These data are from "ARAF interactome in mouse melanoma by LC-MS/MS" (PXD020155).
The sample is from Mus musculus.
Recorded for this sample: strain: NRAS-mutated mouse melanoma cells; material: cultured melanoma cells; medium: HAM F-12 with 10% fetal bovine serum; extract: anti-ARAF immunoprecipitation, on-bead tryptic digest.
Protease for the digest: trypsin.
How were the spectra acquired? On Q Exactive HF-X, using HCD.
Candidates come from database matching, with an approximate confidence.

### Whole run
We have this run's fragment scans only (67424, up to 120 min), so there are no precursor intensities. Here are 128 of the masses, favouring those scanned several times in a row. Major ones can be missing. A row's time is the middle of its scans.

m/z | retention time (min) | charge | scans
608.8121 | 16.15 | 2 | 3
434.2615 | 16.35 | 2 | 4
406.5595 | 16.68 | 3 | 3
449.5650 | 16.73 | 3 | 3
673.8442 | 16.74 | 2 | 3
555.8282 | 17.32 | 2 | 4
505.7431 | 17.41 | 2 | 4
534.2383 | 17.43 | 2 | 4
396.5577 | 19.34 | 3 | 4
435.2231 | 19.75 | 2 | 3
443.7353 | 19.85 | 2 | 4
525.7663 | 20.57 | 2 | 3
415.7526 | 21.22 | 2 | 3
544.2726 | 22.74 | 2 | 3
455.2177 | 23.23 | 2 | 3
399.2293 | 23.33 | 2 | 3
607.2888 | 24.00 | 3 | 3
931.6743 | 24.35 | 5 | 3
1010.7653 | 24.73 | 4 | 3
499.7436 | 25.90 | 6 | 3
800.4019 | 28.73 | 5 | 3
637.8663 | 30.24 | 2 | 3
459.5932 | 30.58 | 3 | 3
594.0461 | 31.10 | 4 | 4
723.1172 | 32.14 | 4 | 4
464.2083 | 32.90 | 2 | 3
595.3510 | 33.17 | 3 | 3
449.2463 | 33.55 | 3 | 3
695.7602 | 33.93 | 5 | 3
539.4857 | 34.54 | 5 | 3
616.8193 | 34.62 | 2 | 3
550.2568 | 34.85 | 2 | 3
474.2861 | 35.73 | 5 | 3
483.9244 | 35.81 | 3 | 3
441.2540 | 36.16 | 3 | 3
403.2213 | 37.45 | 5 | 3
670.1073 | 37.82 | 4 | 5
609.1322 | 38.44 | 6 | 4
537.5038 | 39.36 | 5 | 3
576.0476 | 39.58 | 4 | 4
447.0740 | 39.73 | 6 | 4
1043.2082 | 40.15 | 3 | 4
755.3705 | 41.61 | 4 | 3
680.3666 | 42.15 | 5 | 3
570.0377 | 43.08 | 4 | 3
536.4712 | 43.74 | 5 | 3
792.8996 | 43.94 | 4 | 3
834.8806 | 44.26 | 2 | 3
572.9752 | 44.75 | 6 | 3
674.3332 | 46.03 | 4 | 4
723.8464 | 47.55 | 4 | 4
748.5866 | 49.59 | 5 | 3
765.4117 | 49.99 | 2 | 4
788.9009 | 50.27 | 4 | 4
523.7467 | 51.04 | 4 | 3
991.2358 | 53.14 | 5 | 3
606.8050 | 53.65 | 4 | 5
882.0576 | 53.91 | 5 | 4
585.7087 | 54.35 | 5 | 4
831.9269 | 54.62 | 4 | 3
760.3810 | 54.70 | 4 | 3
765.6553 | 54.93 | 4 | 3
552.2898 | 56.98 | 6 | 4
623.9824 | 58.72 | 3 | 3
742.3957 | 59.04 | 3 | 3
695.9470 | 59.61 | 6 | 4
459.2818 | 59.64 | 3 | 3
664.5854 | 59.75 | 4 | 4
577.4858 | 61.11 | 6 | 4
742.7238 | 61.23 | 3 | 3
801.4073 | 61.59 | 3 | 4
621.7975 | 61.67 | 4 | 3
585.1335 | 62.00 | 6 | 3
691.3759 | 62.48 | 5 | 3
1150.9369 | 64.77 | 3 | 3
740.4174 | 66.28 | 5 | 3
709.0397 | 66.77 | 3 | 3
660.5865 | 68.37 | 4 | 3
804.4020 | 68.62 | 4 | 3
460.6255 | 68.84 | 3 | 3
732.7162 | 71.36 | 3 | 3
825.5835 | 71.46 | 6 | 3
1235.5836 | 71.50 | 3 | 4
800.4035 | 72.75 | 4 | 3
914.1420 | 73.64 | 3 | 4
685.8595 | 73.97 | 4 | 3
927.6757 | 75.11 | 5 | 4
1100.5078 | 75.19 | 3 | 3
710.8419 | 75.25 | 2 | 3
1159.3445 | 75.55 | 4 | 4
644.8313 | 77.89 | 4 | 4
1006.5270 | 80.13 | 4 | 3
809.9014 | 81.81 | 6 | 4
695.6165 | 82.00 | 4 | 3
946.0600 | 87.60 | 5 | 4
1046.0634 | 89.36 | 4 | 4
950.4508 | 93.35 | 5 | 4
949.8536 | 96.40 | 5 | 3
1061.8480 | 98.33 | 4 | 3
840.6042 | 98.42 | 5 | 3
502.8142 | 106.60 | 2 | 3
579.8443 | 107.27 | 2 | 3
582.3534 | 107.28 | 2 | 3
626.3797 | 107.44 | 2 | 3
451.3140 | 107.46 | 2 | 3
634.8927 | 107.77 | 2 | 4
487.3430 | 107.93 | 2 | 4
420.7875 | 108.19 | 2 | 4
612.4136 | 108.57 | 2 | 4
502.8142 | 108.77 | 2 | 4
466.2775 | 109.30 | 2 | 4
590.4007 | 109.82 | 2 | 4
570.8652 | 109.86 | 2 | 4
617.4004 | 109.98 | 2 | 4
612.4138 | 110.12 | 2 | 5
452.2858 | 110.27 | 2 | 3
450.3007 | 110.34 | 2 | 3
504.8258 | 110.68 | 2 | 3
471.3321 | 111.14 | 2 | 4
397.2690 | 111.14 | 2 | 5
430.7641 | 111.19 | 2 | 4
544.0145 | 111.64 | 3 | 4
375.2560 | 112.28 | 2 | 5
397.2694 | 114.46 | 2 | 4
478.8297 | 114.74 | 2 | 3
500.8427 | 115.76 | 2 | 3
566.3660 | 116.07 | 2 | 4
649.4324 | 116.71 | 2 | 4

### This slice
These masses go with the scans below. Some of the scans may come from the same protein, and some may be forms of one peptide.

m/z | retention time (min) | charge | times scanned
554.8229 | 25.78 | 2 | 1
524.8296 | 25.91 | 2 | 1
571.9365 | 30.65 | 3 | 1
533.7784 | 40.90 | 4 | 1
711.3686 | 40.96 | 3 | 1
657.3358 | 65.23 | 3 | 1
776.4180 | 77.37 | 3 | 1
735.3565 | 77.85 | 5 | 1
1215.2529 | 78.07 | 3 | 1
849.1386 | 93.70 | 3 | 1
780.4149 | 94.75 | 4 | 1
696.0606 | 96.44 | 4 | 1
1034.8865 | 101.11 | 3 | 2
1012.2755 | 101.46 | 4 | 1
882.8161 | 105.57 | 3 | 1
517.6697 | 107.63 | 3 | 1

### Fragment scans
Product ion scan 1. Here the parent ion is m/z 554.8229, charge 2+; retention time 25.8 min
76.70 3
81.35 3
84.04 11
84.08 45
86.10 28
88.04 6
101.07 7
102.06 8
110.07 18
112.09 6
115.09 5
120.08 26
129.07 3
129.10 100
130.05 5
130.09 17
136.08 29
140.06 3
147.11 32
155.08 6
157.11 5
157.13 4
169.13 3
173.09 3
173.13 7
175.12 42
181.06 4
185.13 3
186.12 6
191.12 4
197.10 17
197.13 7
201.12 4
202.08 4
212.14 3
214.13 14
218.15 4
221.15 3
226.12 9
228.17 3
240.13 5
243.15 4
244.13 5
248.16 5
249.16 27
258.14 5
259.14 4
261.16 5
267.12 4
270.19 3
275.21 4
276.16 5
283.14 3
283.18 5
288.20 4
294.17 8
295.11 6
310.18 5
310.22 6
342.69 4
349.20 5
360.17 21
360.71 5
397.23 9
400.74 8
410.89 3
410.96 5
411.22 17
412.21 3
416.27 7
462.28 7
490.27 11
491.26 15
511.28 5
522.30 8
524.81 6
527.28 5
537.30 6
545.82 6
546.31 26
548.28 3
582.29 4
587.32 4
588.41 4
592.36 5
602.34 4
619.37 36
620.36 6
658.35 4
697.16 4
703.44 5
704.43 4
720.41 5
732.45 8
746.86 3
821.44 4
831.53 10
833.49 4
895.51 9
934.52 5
Leading candidate: GRYIPPHLR, 99%
Fragment assignments:
Imm-L/I	86.10
Imm-H	110.07
Imm-R-NH3	112.09
Imm-Y	136.08
y1-H2O	157.11
y1	175.12
b2-NH3	197.10
b2	214.13
y2-H2O	270.19
y2	288.20
b5 2+	294.17
b6 2+	342.69
a3	349.20
b3-NH3	360.17
b7 2+	411.22
a4	462.28
b4	490.27
precursor-H2O 2+	545.82
precursor-NH3 2+	546.31
b5	587.32
y5-NH3	602.34
y5	619.37
y6	732.45
b7	821.44
y7	895.51
b8	934.52

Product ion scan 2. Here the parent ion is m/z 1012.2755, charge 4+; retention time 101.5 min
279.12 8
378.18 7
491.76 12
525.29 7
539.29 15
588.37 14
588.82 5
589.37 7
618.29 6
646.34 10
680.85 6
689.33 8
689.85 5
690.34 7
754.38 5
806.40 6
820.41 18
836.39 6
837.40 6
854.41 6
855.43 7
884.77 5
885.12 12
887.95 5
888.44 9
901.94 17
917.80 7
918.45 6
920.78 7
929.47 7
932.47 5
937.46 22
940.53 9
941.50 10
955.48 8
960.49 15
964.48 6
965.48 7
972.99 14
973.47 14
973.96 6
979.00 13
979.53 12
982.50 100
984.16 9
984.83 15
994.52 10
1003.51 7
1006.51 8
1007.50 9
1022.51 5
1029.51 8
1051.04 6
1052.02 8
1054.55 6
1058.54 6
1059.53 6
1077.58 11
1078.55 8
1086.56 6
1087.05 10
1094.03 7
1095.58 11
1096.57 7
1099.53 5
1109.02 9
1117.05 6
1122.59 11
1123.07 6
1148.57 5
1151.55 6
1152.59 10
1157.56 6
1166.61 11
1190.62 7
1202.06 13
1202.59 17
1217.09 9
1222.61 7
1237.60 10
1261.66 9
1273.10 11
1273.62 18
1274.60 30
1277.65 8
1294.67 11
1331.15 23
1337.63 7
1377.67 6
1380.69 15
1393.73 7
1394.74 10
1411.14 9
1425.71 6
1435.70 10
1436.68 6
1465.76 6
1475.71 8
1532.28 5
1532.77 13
Leading candidate: AALQDLTRAHVDSFNYAALEGLSHAVQAIPPFEFAFK selected as M+1, 98%
Fragment assignments:
y8 2+	491.76
b10 2+	539.29
b11 2+	588.82
internal-PPFEF	618.29
b12 2+	646.34
b13-H2O 2+	680.85
internal-PPFEFA	689.33
b13 2+	689.85
b14-H2O 2+	754.38
b15 2+	820.41
b25 3+	884.77
b16 2+	901.94
b26 3+	917.80
b17 2+	937.46
b9	940.53
b27 3+	960.49
y8-H2O	964.48
y8-NH3	965.48
b18 2+	972.99
y8	982.50
b28 3+	984.16
y18 2+	994.52
b19 2+	1029.51
y19 2+	1051.04
y29 3+	1059.53
b10	1077.58
y9-NH3	1078.55
y20 2+	1086.56
y20 2+ isotope	1087.05
b20 2+	1094.03
y9	1095.58
y10	1166.61
b23 2+	1222.61
y11-NH3	1277.65
y11	1294.67
y25 2+	1377.67
y12	1393.73
y12 isotope	1394.74
y27-H2O 2+	1475.71
b29 2+	1532.28
b29 2+ isotope	1532.77

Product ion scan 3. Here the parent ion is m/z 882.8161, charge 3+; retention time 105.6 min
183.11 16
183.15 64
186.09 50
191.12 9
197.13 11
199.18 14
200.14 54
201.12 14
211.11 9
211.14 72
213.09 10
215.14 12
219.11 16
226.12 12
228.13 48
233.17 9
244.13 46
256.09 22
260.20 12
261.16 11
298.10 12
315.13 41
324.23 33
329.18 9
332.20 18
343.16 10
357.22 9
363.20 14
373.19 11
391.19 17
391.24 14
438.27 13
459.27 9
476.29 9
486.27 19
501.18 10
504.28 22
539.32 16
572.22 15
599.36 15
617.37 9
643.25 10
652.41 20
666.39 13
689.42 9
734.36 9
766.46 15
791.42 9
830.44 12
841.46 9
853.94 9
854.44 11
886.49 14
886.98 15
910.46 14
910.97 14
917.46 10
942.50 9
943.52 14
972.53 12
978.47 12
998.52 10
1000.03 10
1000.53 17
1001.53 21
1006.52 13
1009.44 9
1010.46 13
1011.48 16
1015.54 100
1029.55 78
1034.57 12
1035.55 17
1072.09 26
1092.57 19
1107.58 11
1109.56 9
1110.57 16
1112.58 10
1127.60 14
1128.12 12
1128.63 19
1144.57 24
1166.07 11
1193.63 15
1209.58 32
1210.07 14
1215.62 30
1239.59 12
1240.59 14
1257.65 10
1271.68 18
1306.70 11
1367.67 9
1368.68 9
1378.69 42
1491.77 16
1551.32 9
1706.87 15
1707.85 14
Leading candidate: TAAFLLPILSQIYADGPGEALRAMK, 99%
Fragment assignments:
b3-H2O	226.12
b3	244.13
internal-LLP	324.23
internal-LSQ	329.18
internal-AFL	332.20
b4-H2O	373.19
a5	476.29
b5-H2O	486.27
b5	504.28
internal-PILSQ	539.32
b6-H2O	599.36
b6	617.37
internal-PILSQI	652.41
y6	689.42
y16 2+	853.94
y16 2+ isotope	854.44
y17 2+	910.46
y9	972.53
y19-H2O 2+	1006.52
y19 2+	1015.54
y10	1029.55
y20 2+	1072.09
y21 2+	1128.63
y11	1144.57
y12	1215.62
y13	1378.69
y14	1491.77
y16	1706.87

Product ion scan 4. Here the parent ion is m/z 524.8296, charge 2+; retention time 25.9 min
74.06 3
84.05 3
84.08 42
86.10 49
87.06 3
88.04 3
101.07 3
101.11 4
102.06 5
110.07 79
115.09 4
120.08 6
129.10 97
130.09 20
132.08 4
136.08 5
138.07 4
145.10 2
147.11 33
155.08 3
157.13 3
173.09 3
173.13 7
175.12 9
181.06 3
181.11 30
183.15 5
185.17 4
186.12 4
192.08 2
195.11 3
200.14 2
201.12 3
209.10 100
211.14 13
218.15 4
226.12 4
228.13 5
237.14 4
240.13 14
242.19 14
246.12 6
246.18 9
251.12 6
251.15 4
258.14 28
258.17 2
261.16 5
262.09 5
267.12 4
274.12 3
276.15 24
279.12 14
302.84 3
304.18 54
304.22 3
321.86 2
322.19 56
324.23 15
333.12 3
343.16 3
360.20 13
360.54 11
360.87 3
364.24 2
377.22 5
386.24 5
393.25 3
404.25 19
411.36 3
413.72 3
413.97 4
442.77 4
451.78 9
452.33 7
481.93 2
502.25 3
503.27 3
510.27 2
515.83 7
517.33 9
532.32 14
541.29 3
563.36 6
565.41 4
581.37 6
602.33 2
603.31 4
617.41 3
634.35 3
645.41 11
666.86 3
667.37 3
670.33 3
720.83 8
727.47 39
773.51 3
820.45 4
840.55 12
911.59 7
Leading candidate: HAIPIIKEK, 99%
Fragment assignments:
Imm-E-H2O	84.05
Imm-K-NH3	84.08
Imm-L/I	86.10
Imm-K	101.11
Imm-E	102.06
Imm-H	110.07
y1-H2O	129.10
y1-NH3	130.09
y1	147.11
a2	181.11
internal-IP-CO	183.15
b2	209.10
internal-IP	211.14
internal-IK	242.19
y2-H2O	258.14
y2	276.15
b3-H2O	304.18
b3	322.19
internal-IPI	324.23
y6 2+	364.24
y3-H2O	386.24
y3	404.25
b8-H2O 2+	442.77
b8 2+	451.78
internal-PIIK	452.33
precursor-H2O 2+	515.83
y4	517.33
b5	532.32
internal-PIIKE	581.37
a6	617.41
b6	645.41
y6	727.47
y7	840.55
y8	911.59

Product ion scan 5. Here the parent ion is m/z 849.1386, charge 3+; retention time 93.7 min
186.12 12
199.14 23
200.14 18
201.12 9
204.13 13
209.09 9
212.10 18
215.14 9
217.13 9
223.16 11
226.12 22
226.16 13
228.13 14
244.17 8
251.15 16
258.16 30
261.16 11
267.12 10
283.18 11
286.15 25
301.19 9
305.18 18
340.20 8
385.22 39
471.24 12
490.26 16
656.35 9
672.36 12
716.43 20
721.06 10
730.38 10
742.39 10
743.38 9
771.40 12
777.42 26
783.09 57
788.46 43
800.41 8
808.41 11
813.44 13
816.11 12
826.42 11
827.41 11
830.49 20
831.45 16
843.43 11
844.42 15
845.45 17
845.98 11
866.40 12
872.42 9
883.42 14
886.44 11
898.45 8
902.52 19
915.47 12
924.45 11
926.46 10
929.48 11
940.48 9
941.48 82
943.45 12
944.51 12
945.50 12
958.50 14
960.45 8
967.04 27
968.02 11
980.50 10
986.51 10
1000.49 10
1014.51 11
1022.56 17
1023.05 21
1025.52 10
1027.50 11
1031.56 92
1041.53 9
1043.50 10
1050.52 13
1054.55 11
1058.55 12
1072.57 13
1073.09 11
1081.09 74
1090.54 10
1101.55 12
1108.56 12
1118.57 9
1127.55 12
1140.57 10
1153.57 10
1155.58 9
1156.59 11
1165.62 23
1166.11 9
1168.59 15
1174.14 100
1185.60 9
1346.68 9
Leading candidate: VVWVEEIDKRSFLLDLLNATGK, 50%; else VVWVEELDKRSFLLDLLNATGK, 50%
I/L variants: identical fragment masses.
Fragment assignments under the best match:
y2-H2O	186.12
b2	199.14
y2	204.13
y3	305.18
b3	385.22
internal-VEEI	471.24
y5	490.26
y7	716.43
y19 3+	721.06
y20 3+	783.09
y14 2+	788.46
y8-H2O	813.44
y21 3+	816.11
y8	831.45
y15 2+	845.98
y16 2+	902.52
y17 2+	967.04
y18-H2O 2+	1022.56
y18-NH3 2+	1023.05
y18 2+	1031.56
y19-NH3 2+	1072.57
y19 2+	1081.09
y20-NH3 2+	1165.62
y20 2+	1174.14

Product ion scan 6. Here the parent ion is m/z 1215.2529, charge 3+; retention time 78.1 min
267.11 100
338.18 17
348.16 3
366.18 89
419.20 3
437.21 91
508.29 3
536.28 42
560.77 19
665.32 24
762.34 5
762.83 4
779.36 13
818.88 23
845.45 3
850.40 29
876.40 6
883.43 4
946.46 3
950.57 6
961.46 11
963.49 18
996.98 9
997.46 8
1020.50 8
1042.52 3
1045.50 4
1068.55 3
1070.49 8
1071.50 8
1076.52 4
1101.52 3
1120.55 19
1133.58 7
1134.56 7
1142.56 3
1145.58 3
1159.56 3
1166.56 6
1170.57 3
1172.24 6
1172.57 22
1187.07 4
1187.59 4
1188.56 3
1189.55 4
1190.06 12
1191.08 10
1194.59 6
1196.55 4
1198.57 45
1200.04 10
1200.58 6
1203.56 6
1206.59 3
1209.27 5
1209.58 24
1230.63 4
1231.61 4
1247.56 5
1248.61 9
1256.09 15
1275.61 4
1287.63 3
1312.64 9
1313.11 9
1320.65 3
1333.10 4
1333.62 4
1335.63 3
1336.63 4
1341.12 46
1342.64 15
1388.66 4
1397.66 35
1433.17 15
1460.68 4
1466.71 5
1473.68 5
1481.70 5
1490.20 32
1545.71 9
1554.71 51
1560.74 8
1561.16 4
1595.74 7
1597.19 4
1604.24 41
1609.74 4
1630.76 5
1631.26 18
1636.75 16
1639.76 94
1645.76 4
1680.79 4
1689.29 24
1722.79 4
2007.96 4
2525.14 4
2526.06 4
Leading candidate: (ac)-SHVAVENALGLDQQFAGLDLNSSDNQSGGSTASRR, 99%
Fragment assignments:
b2	267.11
a3	338.18
b3-H2O	348.16
b3	366.18
b4-H2O	419.20
b4	437.21
a5	508.29
b5	536.28
y11 2+	560.77
b6	665.32
y15 2+	762.34
b7	779.36
y16 2+	818.88
b8	850.40
y17 2+	876.40
b9-NH3	946.46
y19 2+	961.46
b9	963.49
y20 2+	996.98
b10	1020.50
y21 2+	1070.49
y11	1120.55
b11	1133.58
y23-H2O 2+	1189.55
y23-NH3 2+	1190.06
y23 2+	1198.57
precursor-H2O 3+	1209.27
precursor-NH3 3+	1209.58
b12-H2O	1230.63
b12-NH3	1231.61
y24-NH3 2+	1247.56
b12	1248.61
y24 2+	1256.09
y25 2+	1312.64
y26 2+	1341.12
y27-H2O 2+	1388.66
y27 2+	1397.66
y28 2+	1433.17
y29-NH3 2+	1481.70
y29 2+	1490.20
y30-H2O 2+	1545.71
y30 2+	1554.71
y31-NH3 2+	1595.74
y31 2+	1604.24
y32-H2O 2+	1630.76
y32-NH3 2+	1631.26
y16	1636.75
y32 2+	1639.76
y33-NH3 2+	1680.79
y33 2+	1689.29
b19	2007.96

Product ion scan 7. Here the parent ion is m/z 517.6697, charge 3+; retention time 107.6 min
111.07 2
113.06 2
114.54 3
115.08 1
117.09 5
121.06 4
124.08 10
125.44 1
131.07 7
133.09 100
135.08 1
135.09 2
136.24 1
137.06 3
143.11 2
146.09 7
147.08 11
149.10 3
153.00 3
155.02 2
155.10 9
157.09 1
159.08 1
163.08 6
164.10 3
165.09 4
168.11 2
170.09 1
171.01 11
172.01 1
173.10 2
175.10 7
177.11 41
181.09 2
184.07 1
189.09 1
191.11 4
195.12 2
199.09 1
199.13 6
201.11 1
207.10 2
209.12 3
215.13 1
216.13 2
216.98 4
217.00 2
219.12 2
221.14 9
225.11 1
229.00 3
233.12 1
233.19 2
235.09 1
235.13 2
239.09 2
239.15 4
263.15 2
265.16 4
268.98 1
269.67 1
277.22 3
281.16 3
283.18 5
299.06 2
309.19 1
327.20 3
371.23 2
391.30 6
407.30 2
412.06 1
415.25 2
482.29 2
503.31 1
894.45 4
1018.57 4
Leading candidate: none found

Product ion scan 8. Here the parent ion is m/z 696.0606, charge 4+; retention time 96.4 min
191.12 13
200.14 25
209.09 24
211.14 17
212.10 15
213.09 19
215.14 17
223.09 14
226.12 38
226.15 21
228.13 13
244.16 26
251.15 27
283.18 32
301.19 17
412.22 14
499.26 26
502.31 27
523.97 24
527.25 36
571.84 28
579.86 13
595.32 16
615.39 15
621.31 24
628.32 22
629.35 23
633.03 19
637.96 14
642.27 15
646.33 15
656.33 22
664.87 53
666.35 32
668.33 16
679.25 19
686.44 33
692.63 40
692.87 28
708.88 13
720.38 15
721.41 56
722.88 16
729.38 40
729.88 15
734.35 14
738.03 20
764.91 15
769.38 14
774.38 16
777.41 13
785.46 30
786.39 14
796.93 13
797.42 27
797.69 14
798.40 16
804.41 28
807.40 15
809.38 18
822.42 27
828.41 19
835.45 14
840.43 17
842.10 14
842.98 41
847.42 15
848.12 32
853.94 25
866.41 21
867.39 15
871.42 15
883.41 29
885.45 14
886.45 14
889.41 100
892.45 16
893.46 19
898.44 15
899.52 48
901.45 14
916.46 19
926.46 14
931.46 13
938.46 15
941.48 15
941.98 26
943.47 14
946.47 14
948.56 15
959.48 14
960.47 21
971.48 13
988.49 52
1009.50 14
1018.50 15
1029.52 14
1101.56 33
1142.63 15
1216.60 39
Leading candidate: no reliable match

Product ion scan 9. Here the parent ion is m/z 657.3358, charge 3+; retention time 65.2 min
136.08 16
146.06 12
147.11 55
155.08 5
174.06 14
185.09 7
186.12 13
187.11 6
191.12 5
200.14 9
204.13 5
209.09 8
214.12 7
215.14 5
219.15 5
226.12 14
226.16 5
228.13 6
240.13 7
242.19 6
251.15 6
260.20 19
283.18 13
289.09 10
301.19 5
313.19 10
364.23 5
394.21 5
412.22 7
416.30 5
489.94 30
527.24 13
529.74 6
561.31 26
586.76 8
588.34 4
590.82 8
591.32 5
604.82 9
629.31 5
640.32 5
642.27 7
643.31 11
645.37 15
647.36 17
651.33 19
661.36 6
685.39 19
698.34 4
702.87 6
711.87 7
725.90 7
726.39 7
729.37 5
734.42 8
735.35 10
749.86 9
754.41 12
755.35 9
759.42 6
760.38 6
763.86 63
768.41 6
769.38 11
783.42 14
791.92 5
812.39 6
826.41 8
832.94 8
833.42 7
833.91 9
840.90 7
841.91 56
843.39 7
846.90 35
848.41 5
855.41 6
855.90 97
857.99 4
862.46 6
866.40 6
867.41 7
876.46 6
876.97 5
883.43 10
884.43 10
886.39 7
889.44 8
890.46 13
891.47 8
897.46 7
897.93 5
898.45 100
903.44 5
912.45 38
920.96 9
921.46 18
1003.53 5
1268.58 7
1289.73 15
Leading candidate: (ac)-MDVDGRWRNLPSGPSLK, 99%
Fragment assignments:
a1	146.06
y1	147.11
b1	174.06
y2-H2O	242.19
y2	260.20
b2	289.09
internal-NLPS	412.22
b8 2+	529.74
y15 3+	561.31
b9 2+	586.76
y6	588.34
b10 2+	643.31
precursor-H2O 3+	651.33
y7	685.39
y13-NH3 2+	725.90
y13-NH3 2+ isotope	726.39
b12 2+	735.35
b13-NH3 2+	755.35
b13 2+	763.86
y14-NH3 2+	783.42
y14 2+	791.92
b14 2+	812.39
y15-NH3 2+	832.94
b15-H2O 2+	846.90
b15 2+	855.90
y16-NH3 2+	890.46
b16-H2O 2+	903.44
b16 2+	912.45
b10-NH3	1268.58

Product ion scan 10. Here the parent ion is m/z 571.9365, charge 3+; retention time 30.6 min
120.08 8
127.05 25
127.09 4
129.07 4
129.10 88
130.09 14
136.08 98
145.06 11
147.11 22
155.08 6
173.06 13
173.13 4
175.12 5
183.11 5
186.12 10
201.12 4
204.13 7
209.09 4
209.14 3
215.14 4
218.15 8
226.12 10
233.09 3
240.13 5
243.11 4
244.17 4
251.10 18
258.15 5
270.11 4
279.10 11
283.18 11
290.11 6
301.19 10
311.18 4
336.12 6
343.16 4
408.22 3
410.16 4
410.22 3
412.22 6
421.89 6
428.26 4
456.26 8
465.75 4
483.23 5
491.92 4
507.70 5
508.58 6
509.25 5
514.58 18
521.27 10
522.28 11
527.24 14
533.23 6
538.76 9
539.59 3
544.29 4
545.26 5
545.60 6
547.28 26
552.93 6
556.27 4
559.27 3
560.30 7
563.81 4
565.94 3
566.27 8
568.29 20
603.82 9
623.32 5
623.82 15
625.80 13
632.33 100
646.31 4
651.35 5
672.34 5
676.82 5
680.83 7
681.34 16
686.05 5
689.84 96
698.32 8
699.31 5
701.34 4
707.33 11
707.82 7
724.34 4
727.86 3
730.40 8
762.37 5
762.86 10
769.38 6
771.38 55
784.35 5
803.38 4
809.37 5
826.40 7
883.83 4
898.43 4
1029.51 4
Leading candidate: GDYDGIGGRGDRSGFGK, 99%
Fragment assignments:
Imm-F	120.08
y1-H2O	129.10
y1-NH3	130.09
Imm-Y	136.08
a2	145.06
y1	147.11
b2	173.06
y2-H2O	186.12
y2	204.13
internal-DY-CO	251.10
internal-DY	279.10
b3	336.12
internal-DGIG	343.16
y4	408.22
y15 3+	514.58
y11-NH3 2+	538.76
y11 2+	547.28
y16 3+	552.93
precursor-H2O 3+	565.94
precursor-NH3 3+	566.27
y12 2+	603.82
y13-H2O 2+	623.32
y13-NH3 2+	623.82
y13 2+	632.33
y6	651.35
y14-NH3 2+	681.34
y14 2+	689.84
y15-H2O 2+	762.37
y15-NH3 2+	762.86
y15 2+	771.38
b16 2+	784.35

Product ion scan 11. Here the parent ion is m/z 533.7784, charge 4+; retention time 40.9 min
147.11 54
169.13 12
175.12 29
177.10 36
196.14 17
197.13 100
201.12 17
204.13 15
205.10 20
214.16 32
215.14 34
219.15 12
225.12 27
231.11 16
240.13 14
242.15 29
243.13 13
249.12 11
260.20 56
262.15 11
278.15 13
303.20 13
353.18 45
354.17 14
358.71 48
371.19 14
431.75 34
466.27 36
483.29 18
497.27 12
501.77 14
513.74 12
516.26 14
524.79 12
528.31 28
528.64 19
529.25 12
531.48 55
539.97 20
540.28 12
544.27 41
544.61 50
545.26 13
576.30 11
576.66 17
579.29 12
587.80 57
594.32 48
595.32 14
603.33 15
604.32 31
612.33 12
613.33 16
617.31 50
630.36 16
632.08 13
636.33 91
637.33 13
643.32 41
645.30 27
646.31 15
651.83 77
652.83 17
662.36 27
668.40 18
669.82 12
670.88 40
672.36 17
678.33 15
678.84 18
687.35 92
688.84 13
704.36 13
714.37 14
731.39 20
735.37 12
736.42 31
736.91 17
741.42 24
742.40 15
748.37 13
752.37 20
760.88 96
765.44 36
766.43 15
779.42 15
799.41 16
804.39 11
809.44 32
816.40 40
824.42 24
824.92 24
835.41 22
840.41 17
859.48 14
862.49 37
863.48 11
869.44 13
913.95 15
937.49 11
Leading candidate: QIEIQFAQGDRKTPNQMK, 99%
Fragment assignments:
y1	147.11
a2	214.16
b2-NH3	225.12
b2	242.15
y2	278.15
b3-H2O	353.18
b3-NH3	354.17
b3	371.19
b4-H2O	466.27
y8 2+	501.77
b15 3+	576.30
y10-NH3 2+	579.29
y10 2+	587.80
b5-H2O	594.32
b5	612.33
y5	617.31
y11-NH3 2+	643.32
y11 2+	651.83
y12-NH3 2+	678.84
y12 2+	687.35
y13-NH3 2+	752.37
y13 2+	760.88
y14-NH3 2+	816.40
y14 2+	824.92

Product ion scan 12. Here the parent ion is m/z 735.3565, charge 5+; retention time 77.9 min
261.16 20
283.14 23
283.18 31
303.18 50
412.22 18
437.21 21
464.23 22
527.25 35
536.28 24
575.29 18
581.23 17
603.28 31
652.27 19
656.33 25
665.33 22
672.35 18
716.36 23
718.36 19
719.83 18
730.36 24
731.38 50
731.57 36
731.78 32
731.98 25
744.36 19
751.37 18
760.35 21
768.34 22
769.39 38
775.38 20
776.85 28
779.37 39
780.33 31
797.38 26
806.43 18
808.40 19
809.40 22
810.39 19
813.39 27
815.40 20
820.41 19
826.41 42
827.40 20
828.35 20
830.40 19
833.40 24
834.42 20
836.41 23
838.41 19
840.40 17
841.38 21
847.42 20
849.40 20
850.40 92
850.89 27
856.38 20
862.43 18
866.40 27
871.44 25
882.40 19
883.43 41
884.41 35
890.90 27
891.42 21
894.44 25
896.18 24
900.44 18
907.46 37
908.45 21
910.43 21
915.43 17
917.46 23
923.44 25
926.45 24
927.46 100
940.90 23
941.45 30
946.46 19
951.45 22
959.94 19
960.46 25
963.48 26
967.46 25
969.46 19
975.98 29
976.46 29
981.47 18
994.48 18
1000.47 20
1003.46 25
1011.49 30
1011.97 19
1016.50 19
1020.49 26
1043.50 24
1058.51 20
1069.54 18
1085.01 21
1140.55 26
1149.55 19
Leading candidate: (ac)-SHVAVENALGLDQQFAGLDLNSSDNQSGGSTASKGR, 90%
Fragment assignments:
b4	437.21
b5	536.28
y12 2+	575.29
b6	665.33
y15 2+	719.83
b14-NH3 2+	744.36
a7	751.37
y16-NH3 2+	768.34
y16 2+	776.85
b7	779.37
y9	820.41
b15 2+	826.41
y17 2+	833.40
b8	850.40
y18-NH3 2+	882.40
y18 2+	890.90
y10	907.46
b9-NH3	946.46
b9	963.48
y20-NH3 2+	967.46
y21 2+	1011.49
b10	1020.49
y22 2+	1085.01
y23-NH3 2+	1140.55
y12	1149.55

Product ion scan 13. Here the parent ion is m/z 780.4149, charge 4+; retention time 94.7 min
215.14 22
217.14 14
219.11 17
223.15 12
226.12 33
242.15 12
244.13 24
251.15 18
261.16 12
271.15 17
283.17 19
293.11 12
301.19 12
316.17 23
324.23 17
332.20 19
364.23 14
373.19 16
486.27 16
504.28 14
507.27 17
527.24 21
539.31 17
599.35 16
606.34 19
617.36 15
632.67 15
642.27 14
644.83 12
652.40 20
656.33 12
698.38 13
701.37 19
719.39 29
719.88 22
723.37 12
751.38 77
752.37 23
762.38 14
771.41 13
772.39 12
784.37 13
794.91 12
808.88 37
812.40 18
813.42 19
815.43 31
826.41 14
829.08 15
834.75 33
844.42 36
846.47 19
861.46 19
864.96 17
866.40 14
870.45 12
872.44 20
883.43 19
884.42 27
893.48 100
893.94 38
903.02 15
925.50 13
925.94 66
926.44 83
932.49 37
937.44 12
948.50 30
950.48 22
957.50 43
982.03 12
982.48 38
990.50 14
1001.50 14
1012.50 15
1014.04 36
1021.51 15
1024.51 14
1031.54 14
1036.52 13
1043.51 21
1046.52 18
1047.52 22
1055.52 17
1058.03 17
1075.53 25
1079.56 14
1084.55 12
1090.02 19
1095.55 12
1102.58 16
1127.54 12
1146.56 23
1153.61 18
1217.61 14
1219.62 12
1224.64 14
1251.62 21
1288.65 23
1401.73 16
Compared with scan 3, this peptide measures about 472.20 Da heavier. The peaks in common include that scan's b3, b5 and b6. Moved by the same mass, divided by the ion's charge: scan 3's y16 2+ to 1090.02 (y20 2+ here), y17 2+ to 1146.56 (y21 2+ here), y19 2+ to 1251.62 (y23 2+ here).
Leading candidate: TAAFLLPILSQIYADGPGEALRAM(ox)KENGR, 90%
Fragment assignments:
b3-H2O	226.12
b3	244.13
internal-LLP	324.23
internal-AFL	332.20
b4-H2O	373.19
b5-H2O	486.27
b5	504.28
internal-PILSQ	539.31
b6-H2O	599.35
b6	617.36
internal-PILSQI	652.40
y14 2+	751.38
y15 2+	808.88
y23 3+	834.75
y16 2+	844.42
y17-CH4SO 2+	893.94
y17 2+	925.94
y17 2+ isotope	926.44
y18 2+	982.48
y19 2+	1046.52
y20-CH4SO 2+	1058.03
y20 2+	1090.02
y21 2+	1146.56
y23 2+	1251.62

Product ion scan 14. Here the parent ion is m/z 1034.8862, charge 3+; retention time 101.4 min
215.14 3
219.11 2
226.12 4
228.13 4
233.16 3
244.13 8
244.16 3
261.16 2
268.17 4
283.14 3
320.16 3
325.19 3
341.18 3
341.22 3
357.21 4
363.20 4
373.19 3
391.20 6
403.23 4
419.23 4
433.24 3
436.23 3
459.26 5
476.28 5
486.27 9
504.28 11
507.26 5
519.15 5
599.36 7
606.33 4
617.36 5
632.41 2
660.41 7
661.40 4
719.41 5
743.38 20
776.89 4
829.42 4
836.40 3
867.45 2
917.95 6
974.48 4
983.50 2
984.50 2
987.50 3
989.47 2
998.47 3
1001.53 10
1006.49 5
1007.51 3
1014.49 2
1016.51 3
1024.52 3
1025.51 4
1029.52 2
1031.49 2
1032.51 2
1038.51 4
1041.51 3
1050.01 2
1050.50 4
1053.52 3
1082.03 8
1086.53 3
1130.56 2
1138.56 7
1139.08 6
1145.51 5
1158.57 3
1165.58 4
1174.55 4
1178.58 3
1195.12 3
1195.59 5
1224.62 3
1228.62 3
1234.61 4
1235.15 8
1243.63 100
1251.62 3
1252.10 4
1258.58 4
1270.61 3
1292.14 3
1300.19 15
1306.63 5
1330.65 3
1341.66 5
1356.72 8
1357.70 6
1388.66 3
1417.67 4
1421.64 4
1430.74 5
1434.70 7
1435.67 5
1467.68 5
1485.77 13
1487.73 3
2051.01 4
Compared with scan 13, this peptide measures about 15.99 Da lighter. Shared peaks include scan 13's b3, b5 and b6. Moved by the same mass, divided by the ion's charge: that scan's y14 2+ to 743.38, y16 2+ to 836.40, y17 2+ to 917.95, y18 2+ to 974.48, y19 2+ to 1038.51.
Leading candidate: TAAFLLPILSQIYADGPGEALRAMKENGR, 90%
Fragment assignments:
internal-AF	219.11
b3-H2O	226.12
internal-FL-CO	233.16
b3	244.13
internal-FL	261.16
a4	363.20
b4-H2O	373.19
b4	391.20
internal-AAFL	403.23
a5	476.28
b5-H2O	486.27
b5	504.28
b6-H2O	599.36
b6	617.36
y14 2+	743.38
y16 2+	836.40
y17 2+	917.95
y18 2+	974.48
y19-H2O 2+	1029.52
y19 2+	1038.51
y20 2+	1082.03
y21 2+	1138.56
y22 2+	1195.12
y23-NH3 2+	1235.15
y23 2+	1243.63
y24 2+	1300.19
y25 2+	1356.72
y14	1485.77

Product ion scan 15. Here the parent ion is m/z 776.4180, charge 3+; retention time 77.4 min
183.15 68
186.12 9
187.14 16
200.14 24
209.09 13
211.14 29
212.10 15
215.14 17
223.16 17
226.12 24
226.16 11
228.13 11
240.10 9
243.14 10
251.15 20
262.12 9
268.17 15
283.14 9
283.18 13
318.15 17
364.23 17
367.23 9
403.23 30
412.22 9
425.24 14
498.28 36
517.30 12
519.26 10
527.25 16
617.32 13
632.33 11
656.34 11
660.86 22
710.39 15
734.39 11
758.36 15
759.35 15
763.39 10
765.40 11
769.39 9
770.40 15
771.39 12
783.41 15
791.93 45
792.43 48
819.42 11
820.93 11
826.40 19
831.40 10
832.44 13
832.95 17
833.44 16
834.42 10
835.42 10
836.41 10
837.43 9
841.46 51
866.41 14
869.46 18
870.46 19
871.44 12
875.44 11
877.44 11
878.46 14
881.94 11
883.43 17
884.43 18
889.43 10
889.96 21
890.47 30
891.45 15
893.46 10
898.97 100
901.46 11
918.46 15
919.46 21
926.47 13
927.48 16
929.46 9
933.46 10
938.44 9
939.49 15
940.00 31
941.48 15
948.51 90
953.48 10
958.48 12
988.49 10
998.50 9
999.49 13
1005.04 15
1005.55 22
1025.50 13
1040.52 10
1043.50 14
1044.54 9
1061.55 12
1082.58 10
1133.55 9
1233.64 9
Leading candidate: YGPIVDVYVPLDFYTRRPR selected as M+1, 90%
Fragment assignments:
internal-GPI	268.17
b3	318.15
internal-GPIV	367.23
internal-PIVD	425.24
y7 2+	498.28
y10 2+	660.86
y11 2+	710.39
precursor-NH3 3+	770.40
y12-NH3 2+	783.41
y12 2+	791.93
y12 2+ isotope	792.43
y13-NH3 2+	832.95
y13 2+	841.46
b8-H2O	889.43
y14-H2O 2+	889.96
y14-NH3 2+	890.47
y14 2+	898.97
y15-H2O 2+	939.49
y15-NH3 2+	940.00
b16-NH3 2+	941.48
y15 2+	948.51
y16 2+	1005.04
y16 2+ isotope	1005.55

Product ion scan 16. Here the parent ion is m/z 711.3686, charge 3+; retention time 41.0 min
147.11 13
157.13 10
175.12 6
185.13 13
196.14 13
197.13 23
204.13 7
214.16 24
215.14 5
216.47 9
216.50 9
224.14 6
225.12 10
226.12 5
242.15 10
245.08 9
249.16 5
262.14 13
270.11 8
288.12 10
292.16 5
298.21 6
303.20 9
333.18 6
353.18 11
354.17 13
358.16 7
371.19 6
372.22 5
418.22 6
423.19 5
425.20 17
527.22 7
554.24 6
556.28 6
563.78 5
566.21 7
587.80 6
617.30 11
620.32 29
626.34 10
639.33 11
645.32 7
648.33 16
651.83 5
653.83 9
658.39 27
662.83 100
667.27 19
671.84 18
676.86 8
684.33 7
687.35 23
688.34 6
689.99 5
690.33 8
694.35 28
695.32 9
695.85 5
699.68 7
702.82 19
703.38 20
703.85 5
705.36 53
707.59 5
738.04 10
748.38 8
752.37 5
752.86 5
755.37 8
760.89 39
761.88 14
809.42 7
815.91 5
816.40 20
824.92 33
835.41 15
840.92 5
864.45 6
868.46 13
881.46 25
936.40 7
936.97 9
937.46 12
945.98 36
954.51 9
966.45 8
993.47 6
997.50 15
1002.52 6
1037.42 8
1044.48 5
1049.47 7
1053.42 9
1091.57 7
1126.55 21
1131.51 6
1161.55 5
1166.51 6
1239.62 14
Same neutral mass as scan 11, in a different charge state and at about the same time. Recurring here: that scan's b3, y1, y5, y10 2+, y11 2+, y12 2+, y13 2+ and y14 2+.
Leading candidate: QIEIQFAQGDRKTPNQMK, 99%
Fragment assignments:
y1	147.11
a2	214.16
b2-H2O	224.14
b2-NH3	225.12
b2	242.15
b3-H2O	353.18
b3-NH3	354.17
b3	371.19
y10 2+	587.80
y5	617.30
y11 2+	651.83
y12 2+	687.35
precursor-H2O 3+	705.36
y13-NH3 2+	752.37
y13 2+	760.89
y14-H2O 2+	815.91
y14-NH3 2+	816.40
y14 2+	824.92
y15 2+	881.46
y16-H2O 2+	936.97
y16-NH3 2+	937.46
y16 2+	945.98
b9-H2O	997.50
y17 2+	1002.52
Probable co-eluting peptide: QFRTEM(ox)EDLMSSKDDVGK/3 at m/z 711.33, with y2 204.13, y3 303.20, y7 748.38, y8 835.41, y9 966.45, b9 1166.51

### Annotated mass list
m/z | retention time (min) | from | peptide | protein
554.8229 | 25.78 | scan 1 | GRYIPPHLR | Ddx3x (or a close relative)
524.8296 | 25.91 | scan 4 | HAIPIIKEK | Ddx3x (or a close relative)
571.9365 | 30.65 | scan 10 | GDYDGIGGRGDRSGFGK | Ddx3x
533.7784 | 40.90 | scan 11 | QIEIQFAQGDRKTPNQMK | Srsf10
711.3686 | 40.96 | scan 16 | QIEIQFAQGDRKTPNQMK | Srsf10
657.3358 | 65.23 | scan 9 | (ac)-MDVDGRWRNLPSGPSLK | Polr1b
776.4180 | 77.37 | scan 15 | YGPIVDVYVPLDFYTRRPR selected as M+1 | Srsf10
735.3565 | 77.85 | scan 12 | (ac)-SHVAVENALGLDQQFAGLDLNSSDNQSGGSTASKGR | Ddx3x
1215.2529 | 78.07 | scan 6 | (ac)-SHVAVENALGLDQQFAGLDLNSSDNQSGGSTASRR | a variant or close relative of Ddx3x
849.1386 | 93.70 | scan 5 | VVWVEEIDKRSFLLDLLNATGK (I or L uncertain) | Ddx3x (or a close relative)
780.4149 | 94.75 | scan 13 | TAAFLLPILSQIYADGPGEALRAM(ox)KENGR | Ddx3x
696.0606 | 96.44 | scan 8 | unknown | -
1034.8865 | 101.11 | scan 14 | TAAFLLPILSQIYADGPGEALRAMKENGR | Ddx3x
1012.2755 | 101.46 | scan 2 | AALQDLTRAHVDSFNYAALEGLSHAVQAIPPFEFAFK selected as M+1 | Polr1b
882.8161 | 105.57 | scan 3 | TAAFLLPILSQIYADGPGEALRAMK | Ddx3x
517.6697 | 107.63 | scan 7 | unknown | -

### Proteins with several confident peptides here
- Scans 1, 3, 4, 5, 6, 10, 12, 13 and 14: 8 peptides of ATP-dependent RNA helicase DDX3X (Ddx3x, Q62167) or of its close relatives.
- Scans 2 and 9: 2 peptides of DNA-directed RNA polymerase I subunit RPA2 (Polr1b, P70700). These scans cover residues 1-17 and 33-69 of its 1135 residues.
- Scans 11, 15 and 16: 2 peptides of Serine/arginine-rich splicing factor 10 (Srsf10, Q9R0U0). These scans cover residues 33-51 and 80-97 of its 262 residues.